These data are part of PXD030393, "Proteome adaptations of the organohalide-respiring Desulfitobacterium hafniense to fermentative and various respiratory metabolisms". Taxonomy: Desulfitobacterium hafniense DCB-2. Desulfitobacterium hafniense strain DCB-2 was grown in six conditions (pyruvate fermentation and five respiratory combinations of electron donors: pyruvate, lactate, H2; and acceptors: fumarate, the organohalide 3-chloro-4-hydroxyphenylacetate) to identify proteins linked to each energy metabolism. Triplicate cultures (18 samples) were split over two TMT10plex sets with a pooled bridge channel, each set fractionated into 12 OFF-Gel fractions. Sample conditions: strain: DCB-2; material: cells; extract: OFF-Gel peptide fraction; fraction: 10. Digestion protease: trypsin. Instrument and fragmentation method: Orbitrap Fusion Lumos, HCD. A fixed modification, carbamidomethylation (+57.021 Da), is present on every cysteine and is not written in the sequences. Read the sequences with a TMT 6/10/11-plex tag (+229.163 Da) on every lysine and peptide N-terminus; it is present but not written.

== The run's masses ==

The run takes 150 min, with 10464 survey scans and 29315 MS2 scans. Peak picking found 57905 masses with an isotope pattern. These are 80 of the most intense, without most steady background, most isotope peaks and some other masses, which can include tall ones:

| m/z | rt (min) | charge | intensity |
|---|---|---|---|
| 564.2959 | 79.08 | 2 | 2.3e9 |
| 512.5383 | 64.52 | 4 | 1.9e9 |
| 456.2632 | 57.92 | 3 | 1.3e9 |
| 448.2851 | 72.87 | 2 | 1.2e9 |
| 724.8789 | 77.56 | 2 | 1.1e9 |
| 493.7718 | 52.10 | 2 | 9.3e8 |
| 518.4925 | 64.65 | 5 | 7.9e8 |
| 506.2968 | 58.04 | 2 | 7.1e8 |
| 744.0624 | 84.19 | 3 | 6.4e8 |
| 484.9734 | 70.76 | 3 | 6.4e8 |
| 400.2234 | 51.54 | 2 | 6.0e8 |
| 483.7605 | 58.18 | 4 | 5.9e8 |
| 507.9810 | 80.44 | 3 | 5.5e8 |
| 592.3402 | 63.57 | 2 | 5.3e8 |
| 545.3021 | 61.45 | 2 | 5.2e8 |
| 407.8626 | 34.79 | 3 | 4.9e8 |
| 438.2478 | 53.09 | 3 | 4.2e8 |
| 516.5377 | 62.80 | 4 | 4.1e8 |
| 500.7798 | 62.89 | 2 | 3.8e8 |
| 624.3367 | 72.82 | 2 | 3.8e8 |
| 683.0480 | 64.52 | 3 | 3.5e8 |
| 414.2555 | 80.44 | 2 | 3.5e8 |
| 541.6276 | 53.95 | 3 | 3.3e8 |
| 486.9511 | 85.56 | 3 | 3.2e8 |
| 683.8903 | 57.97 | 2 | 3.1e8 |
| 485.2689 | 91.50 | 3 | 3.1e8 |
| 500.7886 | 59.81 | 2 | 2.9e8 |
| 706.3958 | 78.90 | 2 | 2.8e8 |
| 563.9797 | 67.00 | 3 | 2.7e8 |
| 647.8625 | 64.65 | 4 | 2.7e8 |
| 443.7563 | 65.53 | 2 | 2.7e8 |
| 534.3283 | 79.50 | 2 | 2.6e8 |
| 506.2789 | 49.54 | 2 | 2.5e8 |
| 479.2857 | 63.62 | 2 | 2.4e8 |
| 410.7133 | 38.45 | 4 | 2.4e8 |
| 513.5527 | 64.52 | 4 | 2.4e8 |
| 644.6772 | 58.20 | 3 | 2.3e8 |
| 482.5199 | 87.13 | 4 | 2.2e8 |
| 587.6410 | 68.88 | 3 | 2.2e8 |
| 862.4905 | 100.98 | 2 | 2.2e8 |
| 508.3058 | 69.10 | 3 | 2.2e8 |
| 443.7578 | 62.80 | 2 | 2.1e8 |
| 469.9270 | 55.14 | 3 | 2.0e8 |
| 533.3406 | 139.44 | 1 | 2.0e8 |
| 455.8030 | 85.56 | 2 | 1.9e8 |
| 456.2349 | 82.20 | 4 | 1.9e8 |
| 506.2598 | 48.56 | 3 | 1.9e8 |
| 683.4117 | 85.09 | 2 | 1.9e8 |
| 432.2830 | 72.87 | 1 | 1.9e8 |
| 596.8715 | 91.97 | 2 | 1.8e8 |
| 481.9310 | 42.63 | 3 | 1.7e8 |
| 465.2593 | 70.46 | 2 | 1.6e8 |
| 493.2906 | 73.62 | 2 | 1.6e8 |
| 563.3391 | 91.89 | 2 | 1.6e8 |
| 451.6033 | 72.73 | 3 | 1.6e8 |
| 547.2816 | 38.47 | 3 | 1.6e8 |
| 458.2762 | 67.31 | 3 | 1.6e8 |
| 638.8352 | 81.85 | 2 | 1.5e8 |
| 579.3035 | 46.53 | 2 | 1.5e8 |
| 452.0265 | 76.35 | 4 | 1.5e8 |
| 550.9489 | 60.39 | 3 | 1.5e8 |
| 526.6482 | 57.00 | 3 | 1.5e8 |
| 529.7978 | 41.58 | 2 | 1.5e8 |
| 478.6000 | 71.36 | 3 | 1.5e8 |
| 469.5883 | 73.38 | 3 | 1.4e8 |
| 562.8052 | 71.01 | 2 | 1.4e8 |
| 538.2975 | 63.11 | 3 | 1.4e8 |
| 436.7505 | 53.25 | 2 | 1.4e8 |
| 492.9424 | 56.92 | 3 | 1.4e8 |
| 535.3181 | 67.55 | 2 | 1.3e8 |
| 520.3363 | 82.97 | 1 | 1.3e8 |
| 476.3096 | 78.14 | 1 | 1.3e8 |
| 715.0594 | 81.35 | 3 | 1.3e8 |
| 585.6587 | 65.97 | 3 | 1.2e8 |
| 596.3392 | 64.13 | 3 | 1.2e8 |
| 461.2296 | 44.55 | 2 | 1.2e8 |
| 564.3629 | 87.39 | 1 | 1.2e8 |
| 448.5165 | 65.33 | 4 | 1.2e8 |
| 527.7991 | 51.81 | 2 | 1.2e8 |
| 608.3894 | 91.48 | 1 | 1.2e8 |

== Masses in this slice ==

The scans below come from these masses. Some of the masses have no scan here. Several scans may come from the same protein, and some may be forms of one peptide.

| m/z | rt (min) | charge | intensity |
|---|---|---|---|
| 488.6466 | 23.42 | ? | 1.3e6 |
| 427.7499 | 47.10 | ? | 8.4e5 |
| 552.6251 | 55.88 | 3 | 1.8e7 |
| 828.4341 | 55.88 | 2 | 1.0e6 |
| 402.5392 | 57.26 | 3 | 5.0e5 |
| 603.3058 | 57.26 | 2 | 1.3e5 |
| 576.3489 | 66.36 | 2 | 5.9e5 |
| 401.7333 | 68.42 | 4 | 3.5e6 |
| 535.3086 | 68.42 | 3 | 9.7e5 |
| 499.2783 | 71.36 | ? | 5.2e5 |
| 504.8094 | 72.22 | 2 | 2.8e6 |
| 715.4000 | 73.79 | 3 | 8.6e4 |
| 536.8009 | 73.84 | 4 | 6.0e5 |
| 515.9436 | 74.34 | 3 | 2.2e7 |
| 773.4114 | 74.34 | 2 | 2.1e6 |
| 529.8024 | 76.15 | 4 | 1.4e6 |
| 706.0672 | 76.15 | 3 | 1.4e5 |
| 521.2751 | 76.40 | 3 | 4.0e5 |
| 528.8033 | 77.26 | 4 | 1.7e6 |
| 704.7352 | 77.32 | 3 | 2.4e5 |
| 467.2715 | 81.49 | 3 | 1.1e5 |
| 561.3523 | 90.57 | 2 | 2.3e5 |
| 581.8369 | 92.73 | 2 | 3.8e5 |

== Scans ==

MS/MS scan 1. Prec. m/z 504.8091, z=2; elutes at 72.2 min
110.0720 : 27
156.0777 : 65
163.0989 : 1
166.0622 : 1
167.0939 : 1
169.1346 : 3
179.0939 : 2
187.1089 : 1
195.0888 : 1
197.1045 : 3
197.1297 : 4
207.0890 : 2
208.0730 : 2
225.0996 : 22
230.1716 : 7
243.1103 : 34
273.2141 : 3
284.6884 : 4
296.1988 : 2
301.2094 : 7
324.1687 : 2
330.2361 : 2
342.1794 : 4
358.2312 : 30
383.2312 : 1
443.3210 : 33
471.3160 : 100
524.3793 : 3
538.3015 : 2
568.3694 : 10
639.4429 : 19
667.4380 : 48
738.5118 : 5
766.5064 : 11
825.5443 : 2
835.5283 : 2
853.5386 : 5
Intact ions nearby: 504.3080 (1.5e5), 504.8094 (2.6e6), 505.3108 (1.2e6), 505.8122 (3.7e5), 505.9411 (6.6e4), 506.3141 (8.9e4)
Interpreted peaks: Imm-H at 110.0720, y1 at 156.0777, int PV-CO at 169.1346, int VS at 187.1089, int PV at 197.1297, y2-H2O at 225.0996, intact tag at 230.1716, y2 at 243.1103, a1 at 273.2141, int PVV at 296.1988, b1 at 301.2094, y3-H2O at 324.1687, a2 at 330.2361, y3 at 342.1794, b2 at 358.2312, int PVVS at 383.2312, a3 at 443.3210, b3 at 471.3160, y5 at 538.3015, b4 at 568.3694, a5 at 639.4429, b5 at 667.4380, a6 at 738.5118, b6 at 766.5064, a7 at 825.5443, b7-H2O at 835.5283, b7 at 853.5386
Sequence: AGIPVVSH (high)
Source protein: 3-methyl-2-oxobutanoate hydroxymethyltransferase (panB, B8G1S3)

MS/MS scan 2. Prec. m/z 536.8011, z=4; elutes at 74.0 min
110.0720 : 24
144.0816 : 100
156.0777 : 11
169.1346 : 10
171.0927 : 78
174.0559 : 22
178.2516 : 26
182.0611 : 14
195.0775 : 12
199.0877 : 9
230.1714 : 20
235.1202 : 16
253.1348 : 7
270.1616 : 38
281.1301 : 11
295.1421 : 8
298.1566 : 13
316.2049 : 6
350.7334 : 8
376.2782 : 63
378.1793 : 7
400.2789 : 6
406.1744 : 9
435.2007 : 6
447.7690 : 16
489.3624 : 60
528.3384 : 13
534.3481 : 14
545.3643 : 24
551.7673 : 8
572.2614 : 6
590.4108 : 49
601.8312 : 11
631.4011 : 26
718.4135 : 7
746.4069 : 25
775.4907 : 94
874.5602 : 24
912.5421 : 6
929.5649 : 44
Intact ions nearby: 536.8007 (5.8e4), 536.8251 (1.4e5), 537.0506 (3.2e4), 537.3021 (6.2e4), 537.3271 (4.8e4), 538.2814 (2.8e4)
Interpreted peaks: Imm-H at 110.0720, intact tag at 230.1714, y4^2 at 316.2049, y1 at 376.2782, b2 at 400.2789, b3 at 528.3384, y3 at 534.3481, y9^2 at 601.8312, y4 at 631.4011, a4 at 718.4135, b4 at 746.4069
Sequence: GLQW(+31.99)PVPHAEHPGTK (fairly high)
Source protein: Formate dehydrogenase, alpha subunit (Dhaf_1398, B8FNS9)

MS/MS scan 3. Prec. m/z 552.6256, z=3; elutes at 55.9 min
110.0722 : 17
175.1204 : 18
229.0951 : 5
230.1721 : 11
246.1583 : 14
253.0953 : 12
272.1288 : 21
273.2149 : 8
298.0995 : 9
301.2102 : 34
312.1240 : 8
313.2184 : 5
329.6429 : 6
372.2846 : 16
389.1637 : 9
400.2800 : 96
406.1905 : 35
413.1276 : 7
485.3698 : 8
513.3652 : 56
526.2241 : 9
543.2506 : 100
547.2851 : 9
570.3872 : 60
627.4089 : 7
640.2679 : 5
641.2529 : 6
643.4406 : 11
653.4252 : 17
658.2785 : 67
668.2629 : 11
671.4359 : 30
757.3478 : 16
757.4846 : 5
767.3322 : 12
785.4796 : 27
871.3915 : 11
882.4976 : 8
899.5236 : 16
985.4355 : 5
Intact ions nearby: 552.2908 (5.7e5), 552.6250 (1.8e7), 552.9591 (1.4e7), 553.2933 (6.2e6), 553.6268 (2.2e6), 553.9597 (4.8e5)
Interpreted peaks: Imm-H at 110.0722, y1 at 175.1204, int NN at 229.0951, intact tag at 230.1721, y2 at 246.1583, int DH at 253.0953, y4^2 at 272.1288, a1 at 273.2149, int HC at 298.0995, b1 at 301.2102, y5^2 at 329.6429, a2 at 372.2846, y3-NH3 at 389.1637, b2 at 400.2800, y3 at 406.1905, int DHC at 413.1276, a3 at 485.3698, b3 at 513.3652, y4-NH3 at 526.2241, y4 at 543.2506, b4 at 570.3872, y5-H2O at 640.2679, y5-NH3 at 641.2529, a5 at 643.4406, b5-H2O at 653.4252, y5 at 658.2785, b5 at 671.4359, y6 at 757.3478, a6 at 757.4846, b6 at 785.4796, y7 at 871.3915, b7-NH3 at 882.4976, b7 at 899.5236, y8 at 985.4355
Sequence: AVIGTNNVDHCAR (high)
Source protein: Formate dehydrogenase, alpha subunit (Dhaf_1398, B8FNS9)

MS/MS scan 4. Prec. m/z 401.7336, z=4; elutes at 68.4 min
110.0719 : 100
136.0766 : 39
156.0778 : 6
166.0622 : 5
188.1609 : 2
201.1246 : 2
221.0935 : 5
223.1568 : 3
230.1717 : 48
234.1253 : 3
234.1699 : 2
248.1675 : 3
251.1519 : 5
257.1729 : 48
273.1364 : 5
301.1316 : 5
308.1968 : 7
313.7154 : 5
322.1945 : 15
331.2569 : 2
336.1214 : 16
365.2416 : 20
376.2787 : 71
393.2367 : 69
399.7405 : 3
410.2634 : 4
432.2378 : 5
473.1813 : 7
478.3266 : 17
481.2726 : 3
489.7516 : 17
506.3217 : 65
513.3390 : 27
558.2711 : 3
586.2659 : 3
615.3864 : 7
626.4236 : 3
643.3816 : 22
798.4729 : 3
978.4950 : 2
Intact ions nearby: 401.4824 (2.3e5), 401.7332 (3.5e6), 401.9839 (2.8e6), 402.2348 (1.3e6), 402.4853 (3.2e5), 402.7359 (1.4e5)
Interpreted peaks: Imm-H at 110.0719, Imm-Y at 136.0766, int YG at 221.0935, int IH-CO at 223.1568, intact tag at 230.1717, int IH at 251.1519, y2^2 at 257.1729, int HY-CO at 273.1364, int HY at 301.1316, y3^2 at 313.7154, b3^2 at 322.1945, int YGD at 336.1214, a1 at 365.2416, y1 at 376.2787, b1 at 393.2367, y5^2 at 399.7405, b5^2 at 432.2378, int HYGD at 473.1813, a2 at 478.3266, y6^2 at 481.2726, b6^2 at 489.7516, b2 at 506.3217, y2 at 513.3390, a3 at 615.3864, y3 at 626.4236, b3 at 643.3816, y5 at 798.4729, b6 at 978.4950
Sequence: YIHYGDIHK (high)
Source protein: Restriction modification system DNA specificity domain protein (Dhaf_3951, B8FSH6)

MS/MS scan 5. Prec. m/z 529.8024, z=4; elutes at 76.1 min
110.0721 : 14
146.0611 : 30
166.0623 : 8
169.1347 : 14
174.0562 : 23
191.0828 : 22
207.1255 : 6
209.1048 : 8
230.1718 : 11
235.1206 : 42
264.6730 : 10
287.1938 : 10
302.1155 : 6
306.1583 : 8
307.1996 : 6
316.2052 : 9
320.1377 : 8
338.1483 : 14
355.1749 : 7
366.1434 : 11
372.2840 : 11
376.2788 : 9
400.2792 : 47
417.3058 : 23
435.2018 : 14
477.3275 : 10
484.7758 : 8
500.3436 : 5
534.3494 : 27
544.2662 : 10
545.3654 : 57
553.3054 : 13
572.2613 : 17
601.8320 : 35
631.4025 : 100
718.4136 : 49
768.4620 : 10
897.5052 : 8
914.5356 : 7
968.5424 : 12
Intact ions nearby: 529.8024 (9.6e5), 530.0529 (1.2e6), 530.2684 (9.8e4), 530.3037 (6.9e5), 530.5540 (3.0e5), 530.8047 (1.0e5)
Relative to scan 2, this peptide measures about 27.99 Da lighter. Recurring here: scan 2's b2, y1, y3, y4, y4^2 and y9^2. Shifted by that mass: scan 2's b4 to 718.4136.
Interpreted peaks: Imm-H at 110.0721, int PH-CO at 207.1255, int HA at 209.1048, intact tag at 230.1718, int PH at 235.1206, b1 at 287.1938, int PHA at 306.1583, y4-H2O^2 at 307.1996, y4^2 at 316.2052, int HAE-H2O at 320.1377, int HAE at 338.1483, a2 at 372.2840, y1 at 376.2788, b2 at 400.2792, int PHAE at 435.2018, y2 at 477.3275, y7^2 at 484.7758, a3 at 500.3436, y3 at 534.3494, y8^2 at 553.3054, int PHAEH at 572.2613, y9^2 at 601.8320, y4 at 631.4025, b4 at 718.4136, y5 at 768.4620, y6 at 897.5052, b6 at 914.5356, y7 at 968.5424
Sequence: GLQW(+3.99)PVPHAEHPGTK (fairly high)
Source protein: Formate dehydrogenase, alpha subunit (Dhaf_1398, B8FNS9)

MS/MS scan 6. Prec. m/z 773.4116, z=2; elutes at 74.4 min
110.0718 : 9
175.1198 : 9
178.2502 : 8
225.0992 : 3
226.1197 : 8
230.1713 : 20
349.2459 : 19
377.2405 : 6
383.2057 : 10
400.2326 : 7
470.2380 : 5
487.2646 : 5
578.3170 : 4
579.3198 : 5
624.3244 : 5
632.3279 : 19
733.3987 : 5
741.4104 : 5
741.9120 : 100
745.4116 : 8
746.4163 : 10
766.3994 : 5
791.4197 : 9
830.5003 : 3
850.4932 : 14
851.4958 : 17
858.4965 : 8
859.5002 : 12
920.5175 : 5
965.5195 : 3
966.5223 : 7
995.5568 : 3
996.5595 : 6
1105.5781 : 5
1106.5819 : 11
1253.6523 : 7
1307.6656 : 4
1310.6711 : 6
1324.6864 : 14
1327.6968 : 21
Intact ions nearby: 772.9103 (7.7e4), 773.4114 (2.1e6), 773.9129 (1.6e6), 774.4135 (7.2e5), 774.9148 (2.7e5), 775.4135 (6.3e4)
Interpreted peaks: Imm-H at 110.0718, y1 at 175.1198, intact tag at 230.1713, a1 at 349.2459, b1 at 377.2405, y3-NH3 at 383.2057, y3 at 400.2326, y4-NH3 at 470.2380, y4 at 487.2646, y5 at 624.3244, b4-CH4SO at 632.3279, precursor-CH4SO^2 at 741.4104, b5-CH4SO at 745.4116, y7 at 850.4932, b6-CH4SO at 858.4965, y8 at 965.5195, b7-CH4SO at 995.5568, y10-CH4SO at 1105.5781
Sequence: FGM(+15.99)DLIHSPQR (high)
Source protein: Formate dehydrogenase, alpha subunit (Dhaf_1398, B8FNS9)

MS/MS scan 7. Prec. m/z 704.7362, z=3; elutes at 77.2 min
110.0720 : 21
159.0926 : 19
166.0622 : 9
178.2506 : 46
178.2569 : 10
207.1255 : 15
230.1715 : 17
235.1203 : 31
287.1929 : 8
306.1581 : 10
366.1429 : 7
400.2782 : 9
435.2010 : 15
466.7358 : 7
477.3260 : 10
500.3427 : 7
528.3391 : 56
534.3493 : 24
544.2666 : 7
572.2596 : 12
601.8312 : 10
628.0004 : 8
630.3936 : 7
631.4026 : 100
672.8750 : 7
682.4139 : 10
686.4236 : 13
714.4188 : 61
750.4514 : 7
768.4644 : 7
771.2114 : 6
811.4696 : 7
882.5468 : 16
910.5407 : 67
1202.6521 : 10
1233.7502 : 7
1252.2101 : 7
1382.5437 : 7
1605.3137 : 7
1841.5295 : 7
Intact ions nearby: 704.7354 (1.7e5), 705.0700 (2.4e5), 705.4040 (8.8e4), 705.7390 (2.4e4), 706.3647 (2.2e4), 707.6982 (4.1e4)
Against scan 5, the neutral mass is about 3.99 Da lighter. Recurring here: that scan's b1, b2, y2, y3, y4, y5 and y9^2. Shifted by that mass: that scan's b4 to 714.4188, b6 to 910.5407.
Interpreted peaks: Imm-H at 110.0720, Imm-W at 159.0926, int PH-CO at 207.1255, intact tag at 230.1715, int PH at 235.1203, b1 at 287.1929, int PHA at 306.1581, b2 at 400.2782, int PHAE at 435.2010, y2 at 477.3260, a3 at 500.3427, b3 at 528.3391, y3 at 534.3493, int PHAEH at 572.2596, y9^2 at 601.8312, y4 at 631.4026, b10^2 at 672.8750, a4 at 686.4236, b4 at 714.4188, y5-H2O at 750.4514, y5 at 768.4644, b5 at 811.4696, a6 at 882.5468, b6 at 910.5407, y9 at 1202.6521
Sequence: GLQWPVPHAEHPGTK (high)
Source protein: Formate dehydrogenase, alpha subunit (Dhaf_1398, B8FNS9)

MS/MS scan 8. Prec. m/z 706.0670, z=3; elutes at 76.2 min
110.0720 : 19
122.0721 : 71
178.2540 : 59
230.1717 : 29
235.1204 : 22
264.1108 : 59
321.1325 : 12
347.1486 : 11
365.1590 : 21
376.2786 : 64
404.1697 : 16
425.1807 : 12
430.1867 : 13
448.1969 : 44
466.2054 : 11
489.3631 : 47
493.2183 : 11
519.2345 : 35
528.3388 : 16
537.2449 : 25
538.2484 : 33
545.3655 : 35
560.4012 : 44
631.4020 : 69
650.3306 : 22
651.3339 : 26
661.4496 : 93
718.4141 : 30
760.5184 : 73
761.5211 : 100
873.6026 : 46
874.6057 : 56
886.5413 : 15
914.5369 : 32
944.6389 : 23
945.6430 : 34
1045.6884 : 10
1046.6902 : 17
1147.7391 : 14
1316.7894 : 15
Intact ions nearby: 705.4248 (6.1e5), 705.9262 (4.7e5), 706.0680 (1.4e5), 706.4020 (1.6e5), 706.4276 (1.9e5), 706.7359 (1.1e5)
Interpreted peaks: Imm-H at 110.0720, intact tag at 230.1717, y1 at 376.2786, b3 at 528.3388, y4 at 631.4020, b4 at 718.4141, a6 at 886.5413, b6 at 914.5369
Sequence: GLQW(+3.99)PVPHAEHPGTK (low)
Source protein: Formate dehydrogenase, alpha subunit (Dhaf_1398, B8FNS9), if the peptide is right

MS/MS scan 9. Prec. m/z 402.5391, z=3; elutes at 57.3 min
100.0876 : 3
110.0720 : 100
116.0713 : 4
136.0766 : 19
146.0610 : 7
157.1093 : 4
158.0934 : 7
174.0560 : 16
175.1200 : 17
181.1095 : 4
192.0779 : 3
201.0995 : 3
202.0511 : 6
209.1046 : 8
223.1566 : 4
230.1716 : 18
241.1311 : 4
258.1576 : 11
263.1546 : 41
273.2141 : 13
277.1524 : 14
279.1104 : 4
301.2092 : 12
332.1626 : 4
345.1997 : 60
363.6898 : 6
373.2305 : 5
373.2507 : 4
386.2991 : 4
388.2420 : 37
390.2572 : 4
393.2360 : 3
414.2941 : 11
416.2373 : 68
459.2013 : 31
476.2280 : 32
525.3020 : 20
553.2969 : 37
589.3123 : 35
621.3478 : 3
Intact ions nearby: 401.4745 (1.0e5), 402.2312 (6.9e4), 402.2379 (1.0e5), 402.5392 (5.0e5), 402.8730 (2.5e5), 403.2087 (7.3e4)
Interpreted peaks: Imm-H at 110.0720, y1-H2O at 157.1093, y1-NH3 at 158.0934, y1 at 175.1200, int AH-CO at 181.1095, int AH at 209.1046, intact tag at 230.1716, y2-CH4SO at 258.1576, b3^2 at 277.1524, int IW(+31.99) at 332.1626, b1 at 345.1997, a2 at 388.2420, b2 at 416.2373, y3-CH4SO at 476.2280, a3 at 525.3020, b3 at 553.2969, y4-CH4SO at 589.3123
Sequence: DAHIW(+31.99)M(+15.99)R (fairly high)
Source protein: Formate dehydrogenase, alpha subunit (Dhaf_1398, B8FNS9)

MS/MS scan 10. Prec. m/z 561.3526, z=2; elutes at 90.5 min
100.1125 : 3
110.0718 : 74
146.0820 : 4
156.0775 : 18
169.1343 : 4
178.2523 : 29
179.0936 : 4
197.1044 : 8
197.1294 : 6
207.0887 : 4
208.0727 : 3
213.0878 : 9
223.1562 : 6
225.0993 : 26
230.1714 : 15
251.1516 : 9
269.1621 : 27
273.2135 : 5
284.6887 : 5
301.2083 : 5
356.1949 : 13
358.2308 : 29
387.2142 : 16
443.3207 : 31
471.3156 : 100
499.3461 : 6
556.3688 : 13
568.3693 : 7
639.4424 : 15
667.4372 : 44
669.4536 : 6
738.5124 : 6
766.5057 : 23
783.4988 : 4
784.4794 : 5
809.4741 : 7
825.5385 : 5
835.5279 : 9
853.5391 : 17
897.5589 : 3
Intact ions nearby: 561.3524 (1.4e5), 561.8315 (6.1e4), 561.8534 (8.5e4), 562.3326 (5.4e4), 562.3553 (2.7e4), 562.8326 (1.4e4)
Against scan 1, the neutral mass is about 113.09 Da heavier. The peaks in common include scan 1's b1, b2, b3, b4, b5, b6 and b7. Moved by the same mass: that scan's y1 to 269.1621 (y2 here), y2 to 356.1949 (y3 here).
Interpreted peaks: Imm-H at 110.0718, int PV-CO at 169.1343, int SH-CO at 197.1044, int PV at 197.1294, int SH-H2O at 207.0887, int SH at 225.0993, intact tag at 230.1714, y2-H2O at 251.1516, y2 at 269.1621, a1 at 273.2135, b1 at 301.2083, y3 at 356.1949, b2 at 358.2308, a3 at 443.3207, b3 at 471.3156, b4 at 568.3693, a5 at 639.4424, b5 at 667.4372, a6 at 738.5124, b6 at 766.5057, a7 at 825.5385, b7-H2O at 835.5279, b7 at 853.5391
Sequence: AGIPVVSHL (high)
Source protein: 3-methyl-2-oxobutanoate hydroxymethyltransferase (panB, B8G1S3)

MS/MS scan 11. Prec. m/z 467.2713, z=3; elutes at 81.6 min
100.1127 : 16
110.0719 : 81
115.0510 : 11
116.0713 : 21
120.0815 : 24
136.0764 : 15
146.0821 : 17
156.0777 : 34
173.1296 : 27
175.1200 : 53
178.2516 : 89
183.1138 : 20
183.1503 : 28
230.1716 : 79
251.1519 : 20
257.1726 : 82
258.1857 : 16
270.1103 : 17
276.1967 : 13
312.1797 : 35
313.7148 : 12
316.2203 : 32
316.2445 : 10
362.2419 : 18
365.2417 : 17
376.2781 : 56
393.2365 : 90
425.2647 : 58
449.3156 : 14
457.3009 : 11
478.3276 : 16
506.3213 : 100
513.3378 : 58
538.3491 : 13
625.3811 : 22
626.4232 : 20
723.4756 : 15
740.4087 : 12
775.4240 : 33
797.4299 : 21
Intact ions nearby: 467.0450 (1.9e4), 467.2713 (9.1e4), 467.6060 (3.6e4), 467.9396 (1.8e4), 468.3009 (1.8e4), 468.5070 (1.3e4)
Interpreted peaks: Imm-H at 110.0719, Imm-Y at 136.0764, y1 at 175.1200, intact tag at 230.1716, int LH at 251.1519, int PGD at 270.1103, y2 at 312.1797, a1 at 365.2417, b1 at 393.2365, y3 at 425.2647, a2 at 478.3276, b2 at 506.3213, y4 at 538.3491, y5 at 625.3811, y6 at 740.4087, b5 at 775.4240, y7 at 797.4299
Sequence: YLPGDSLLHR (high)
Source protein: Cobalt transport protein (Dhaf_3887, B8FSB5)

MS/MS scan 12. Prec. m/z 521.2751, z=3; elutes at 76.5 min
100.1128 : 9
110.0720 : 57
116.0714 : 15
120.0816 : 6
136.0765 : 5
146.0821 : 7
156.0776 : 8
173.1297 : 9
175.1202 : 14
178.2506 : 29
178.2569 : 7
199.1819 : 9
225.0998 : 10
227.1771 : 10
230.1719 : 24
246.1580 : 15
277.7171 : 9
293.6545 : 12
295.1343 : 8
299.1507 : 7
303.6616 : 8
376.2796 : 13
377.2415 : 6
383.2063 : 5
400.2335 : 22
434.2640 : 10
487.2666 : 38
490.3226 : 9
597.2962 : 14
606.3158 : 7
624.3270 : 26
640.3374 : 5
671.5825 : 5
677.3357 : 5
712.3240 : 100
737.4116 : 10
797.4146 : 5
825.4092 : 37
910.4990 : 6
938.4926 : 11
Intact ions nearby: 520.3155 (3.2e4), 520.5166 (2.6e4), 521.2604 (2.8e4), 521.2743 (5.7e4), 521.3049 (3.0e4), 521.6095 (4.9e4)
Compared with scan 6, the neutral mass is about 15.99 Da heavier. Recurring here: scan 6's b1, y1, y3, y4 and y5.
Interpreted peaks: Imm-H at 110.0720, Imm-F at 120.0816, y1 at 175.1202, int LI-CO at 199.1819, int HS at 225.0998, int LI at 227.1771, intact tag at 230.1719, y5-H2O^2 at 303.6616, b1 at 377.2415, y3-NH3 at 383.2063, y3 at 400.2335, b2 at 434.2640, y4 at 487.2666, b3 at 597.2962, y5-H2O at 606.3158, y5 at 624.3270, b4 at 712.3240, y6 at 737.4116, a5 at 797.4146, b5 at 825.4092, a6 at 910.4990, b6 at 938.4926
Sequence: FGM(+31.99)DLIHSPQR (fairly high)
Source protein: Formate dehydrogenase, alpha subunit (Dhaf_1398, B8FNS9)

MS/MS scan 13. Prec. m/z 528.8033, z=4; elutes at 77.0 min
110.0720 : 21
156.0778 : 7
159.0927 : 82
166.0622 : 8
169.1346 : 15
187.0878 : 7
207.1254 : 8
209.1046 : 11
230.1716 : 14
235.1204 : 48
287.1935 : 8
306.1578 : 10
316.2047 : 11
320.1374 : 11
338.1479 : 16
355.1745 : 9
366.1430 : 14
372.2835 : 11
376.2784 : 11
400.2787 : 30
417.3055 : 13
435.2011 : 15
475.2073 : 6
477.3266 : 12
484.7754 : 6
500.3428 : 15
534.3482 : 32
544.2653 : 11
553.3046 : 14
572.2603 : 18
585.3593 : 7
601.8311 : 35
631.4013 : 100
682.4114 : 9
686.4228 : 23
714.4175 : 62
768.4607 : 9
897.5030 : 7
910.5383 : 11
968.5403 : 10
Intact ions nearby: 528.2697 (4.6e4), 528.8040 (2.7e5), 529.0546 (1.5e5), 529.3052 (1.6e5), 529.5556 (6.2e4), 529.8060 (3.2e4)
Same neutral mass as scan 7, at another charge and at about the same time. Recurring here: scan 7's b2, b4, b6, y2, y3, y4, y5 and y9^2.
Interpreted peaks: Imm-H at 110.0720, Imm-W at 159.0927, int PH-CO at 207.1254, int HA at 209.1046, intact tag at 230.1716, int PH at 235.1204, b1 at 287.1935, int PHA at 306.1578, y4^2 at 316.2047, int HAE-H2O at 320.1374, int HAE at 338.1479, a2 at 372.2835, y1 at 376.2784, b2 at 400.2787, int PHAE at 435.2011, int HAEH at 475.2073, y2 at 477.3266, y7^2 at 484.7754, a3 at 500.3428, y3 at 534.3482, y8^2 at 553.3046, int PHAEH at 572.2603, y9^2 at 601.8311, y4 at 631.4013, a4 at 686.4228, b4 at 714.4175, y5 at 768.4607, y6 at 897.5030, b6 at 910.5383, y7 at 968.5403
Sequence: GLQWPVPHAEHPGTK (high)
Source protein: Formate dehydrogenase, alpha subunit (Dhaf_1398, B8FNS9)

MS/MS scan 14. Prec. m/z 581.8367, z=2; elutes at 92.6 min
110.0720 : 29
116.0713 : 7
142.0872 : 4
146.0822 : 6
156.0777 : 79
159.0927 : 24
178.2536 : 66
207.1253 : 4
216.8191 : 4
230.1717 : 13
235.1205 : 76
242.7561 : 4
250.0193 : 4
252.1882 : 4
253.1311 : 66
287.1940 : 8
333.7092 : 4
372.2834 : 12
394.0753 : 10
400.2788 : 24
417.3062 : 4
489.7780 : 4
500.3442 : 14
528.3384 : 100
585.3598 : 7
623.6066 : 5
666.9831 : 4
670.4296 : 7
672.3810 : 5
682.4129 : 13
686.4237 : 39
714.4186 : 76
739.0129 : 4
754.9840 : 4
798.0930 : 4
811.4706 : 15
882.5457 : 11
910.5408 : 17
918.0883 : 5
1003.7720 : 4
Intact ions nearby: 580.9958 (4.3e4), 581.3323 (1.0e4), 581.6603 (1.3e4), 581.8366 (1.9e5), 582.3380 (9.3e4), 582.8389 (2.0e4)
Compared with scan 13, this peptide measures about 949.53 Da lighter. The peaks in common include scan 13's b1, b2, b4 and b6.
Interpreted peaks: Imm-H at 110.0720, y1 at 156.0777, Imm-W at 159.0927, intact tag at 230.1717, y2-H2O at 235.1205, y2 at 253.1311, b1 at 287.1940, a2 at 372.2834, b2 at 400.2788, a3 at 500.3442, b3 at 528.3384, a4 at 686.4237, b4 at 714.4186, b5 at 811.4706, a6 at 882.5457, b6 at 910.5408
Sequence: GLQWPVPH (high)
Source protein: Formate dehydrogenase, alpha subunit (Dhaf_1398, B8FNS9)

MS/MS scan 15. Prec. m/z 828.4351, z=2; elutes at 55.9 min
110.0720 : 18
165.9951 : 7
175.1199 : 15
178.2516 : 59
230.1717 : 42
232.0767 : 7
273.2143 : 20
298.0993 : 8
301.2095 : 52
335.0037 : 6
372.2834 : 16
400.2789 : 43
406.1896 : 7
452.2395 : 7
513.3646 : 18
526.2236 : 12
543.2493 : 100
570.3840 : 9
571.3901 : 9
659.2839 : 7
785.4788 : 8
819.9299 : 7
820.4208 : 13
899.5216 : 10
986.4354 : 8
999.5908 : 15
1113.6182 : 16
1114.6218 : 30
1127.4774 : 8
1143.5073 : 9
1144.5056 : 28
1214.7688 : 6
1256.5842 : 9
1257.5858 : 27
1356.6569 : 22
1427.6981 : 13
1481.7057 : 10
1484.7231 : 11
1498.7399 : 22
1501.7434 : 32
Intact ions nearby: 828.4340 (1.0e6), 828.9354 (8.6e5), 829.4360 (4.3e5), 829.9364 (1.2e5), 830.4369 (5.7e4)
Same neutral mass as scan 3, in a different charge state and at about the same time. Shared peaks include scan 3's b2, b3, b4, b6, b7, y1, y3 and y4.
Interpreted peaks: Imm-H at 110.0720, y1 at 175.1199, intact tag at 230.1717, int CA at 232.0767, a1 at 273.2143, int HC at 298.0993, b1 at 301.2095, a2 at 372.2834, b2 at 400.2789, y3 at 406.1896, b3 at 513.3646, y4-NH3 at 526.2236, y4 at 543.2493, b4 at 570.3840, b6 at 785.4788, b7 at 899.5216, b9 at 1113.6182, y10 at 1143.5073, y11 at 1256.5842
Sequence: AVIGTNNVDHCAR (high)
Source protein: Formate dehydrogenase, alpha subunit (Dhaf_1398, B8FNS9)

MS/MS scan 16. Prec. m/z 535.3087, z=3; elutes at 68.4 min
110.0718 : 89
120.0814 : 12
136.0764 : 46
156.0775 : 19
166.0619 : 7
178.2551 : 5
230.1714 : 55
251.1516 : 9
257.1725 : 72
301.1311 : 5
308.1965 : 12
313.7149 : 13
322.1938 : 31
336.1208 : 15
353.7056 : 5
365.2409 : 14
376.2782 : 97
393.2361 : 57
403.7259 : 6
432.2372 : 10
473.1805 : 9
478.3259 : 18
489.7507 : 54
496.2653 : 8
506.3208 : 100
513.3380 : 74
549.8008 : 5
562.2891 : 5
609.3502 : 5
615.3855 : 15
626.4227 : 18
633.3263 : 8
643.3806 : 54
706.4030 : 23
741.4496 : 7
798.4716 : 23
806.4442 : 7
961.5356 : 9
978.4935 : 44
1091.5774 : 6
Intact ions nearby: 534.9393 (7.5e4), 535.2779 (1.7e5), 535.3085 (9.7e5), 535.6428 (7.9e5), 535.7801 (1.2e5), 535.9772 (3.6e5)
The same neutral mass as scan 4, at another charge and at about the same time. The peaks in common include that scan's b6, b6^2, y1, y2, y2^2, y3, y3^2 and y5.
Interpreted peaks: Imm-H at 110.0718, Imm-Y at 136.0764, intact tag at 230.1714, int IH at 251.1516, y2^2 at 257.1725, int HY at 301.1311, y3^2 at 313.7149, b3^2 at 322.1938, int YGD at 336.1208, a1 at 365.2409, y1 at 376.2782, b1 at 393.2361, b4^2 at 403.7259, b5^2 at 432.2372, int HYGD at 473.1805, a2 at 478.3259, b6^2 at 489.7507, b2 at 506.3208, y2 at 513.3380, y7^2 at 549.8008, a3 at 615.3855, y3 at 626.4227, b3 at 643.3806, y4 at 741.4496, y5 at 798.4716, b4 at 806.4442, y6 at 961.5356, b6 at 978.4935, b7 at 1091.5774
Sequence: YIHYGDIHK (high)
Source protein: Restriction modification system DNA specificity domain protein (Dhaf_3951, B8FSH6)

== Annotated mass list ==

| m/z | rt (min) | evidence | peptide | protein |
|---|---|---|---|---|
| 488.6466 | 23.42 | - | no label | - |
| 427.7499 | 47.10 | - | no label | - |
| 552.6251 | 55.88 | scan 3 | AVIGTNNVDHCAR | Formate dehydrogenase, alpha subunit (B8FNS9) |
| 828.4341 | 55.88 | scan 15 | AVIGTNNVDHCAR | Formate dehydrogenase, alpha subunit (B8FNS9) |
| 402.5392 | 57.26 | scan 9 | DAHIW(+31.99)M(+15.99)R | Formate dehydrogenase, alpha subunit (B8FNS9) |
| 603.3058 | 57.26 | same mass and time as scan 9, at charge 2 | DAHIW(+31.99)M(+15.99)R | Formate dehydrogenase, alpha subunit (B8FNS9) |
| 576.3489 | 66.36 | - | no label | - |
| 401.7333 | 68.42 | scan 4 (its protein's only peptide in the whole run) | YIHYGDIHK | Restriction modification system DNA specificity domain protein (B8FSH6) (rests on one peptide) |
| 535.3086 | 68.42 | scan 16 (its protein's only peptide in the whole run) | YIHYGDIHK | Restriction modification system DNA specificity domain protein (B8FSH6) (rests on one peptide) |
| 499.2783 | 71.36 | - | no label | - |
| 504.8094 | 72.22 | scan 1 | AGIPVVSH | panB |
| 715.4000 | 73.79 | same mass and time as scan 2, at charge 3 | GLQW(+31.99)PVPHAEHPGTK | Formate dehydrogenase, alpha subunit (B8FNS9) |
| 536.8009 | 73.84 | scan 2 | GLQW(+31.99)PVPHAEHPGTK | Formate dehydrogenase, alpha subunit (B8FNS9) |
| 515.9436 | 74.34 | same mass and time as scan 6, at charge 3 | FGM(+15.99)DLIHSPQR | Formate dehydrogenase, alpha subunit (B8FNS9) |
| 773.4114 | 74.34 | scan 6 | FGM(+15.99)DLIHSPQR | Formate dehydrogenase, alpha subunit (B8FNS9) |
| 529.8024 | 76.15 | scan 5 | GLQW(+3.99)PVPHAEHPGTK | Formate dehydrogenase, alpha subunit (B8FNS9) |
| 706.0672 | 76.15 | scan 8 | GLQW(+3.99)PVPHAEHPGTK (only a guess) | Formate dehydrogenase, alpha subunit (B8FNS9), if the peptide is right |
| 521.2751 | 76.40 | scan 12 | FGM(+31.99)DLIHSPQR | Formate dehydrogenase, alpha subunit (B8FNS9) |
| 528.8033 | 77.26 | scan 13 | GLQWPVPHAEHPGTK | Formate dehydrogenase, alpha subunit (B8FNS9) |
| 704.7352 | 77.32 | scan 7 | GLQWPVPHAEHPGTK | Formate dehydrogenase, alpha subunit (B8FNS9) |
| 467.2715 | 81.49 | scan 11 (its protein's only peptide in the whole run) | YLPGDSLLHR | Cobalt transport protein (B8FSB5) (rests on one peptide) |
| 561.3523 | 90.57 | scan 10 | AGIPVVSHL | panB |
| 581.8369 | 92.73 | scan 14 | GLQWPVPH | Formate dehydrogenase, alpha subunit (B8FNS9) |

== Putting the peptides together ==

- Scans 1 and 10: 2 peptides of 3-methyl-2-oxobutanoate hydroxymethyltransferase (panB, B8G1S3). These scans cover residues 129-137 of its 278 residues.
- Scans 2, 3, 5, 6, 7, 9, 12, 13, 14 and 15: 5 peptides of Formate dehydrogenase, alpha subunit (Dhaf_1398, B8FNS9). These scans cover residues 267-277, 339-351, 424-430 and 736-750 of its 893 residues. Scan 8 may belong here too.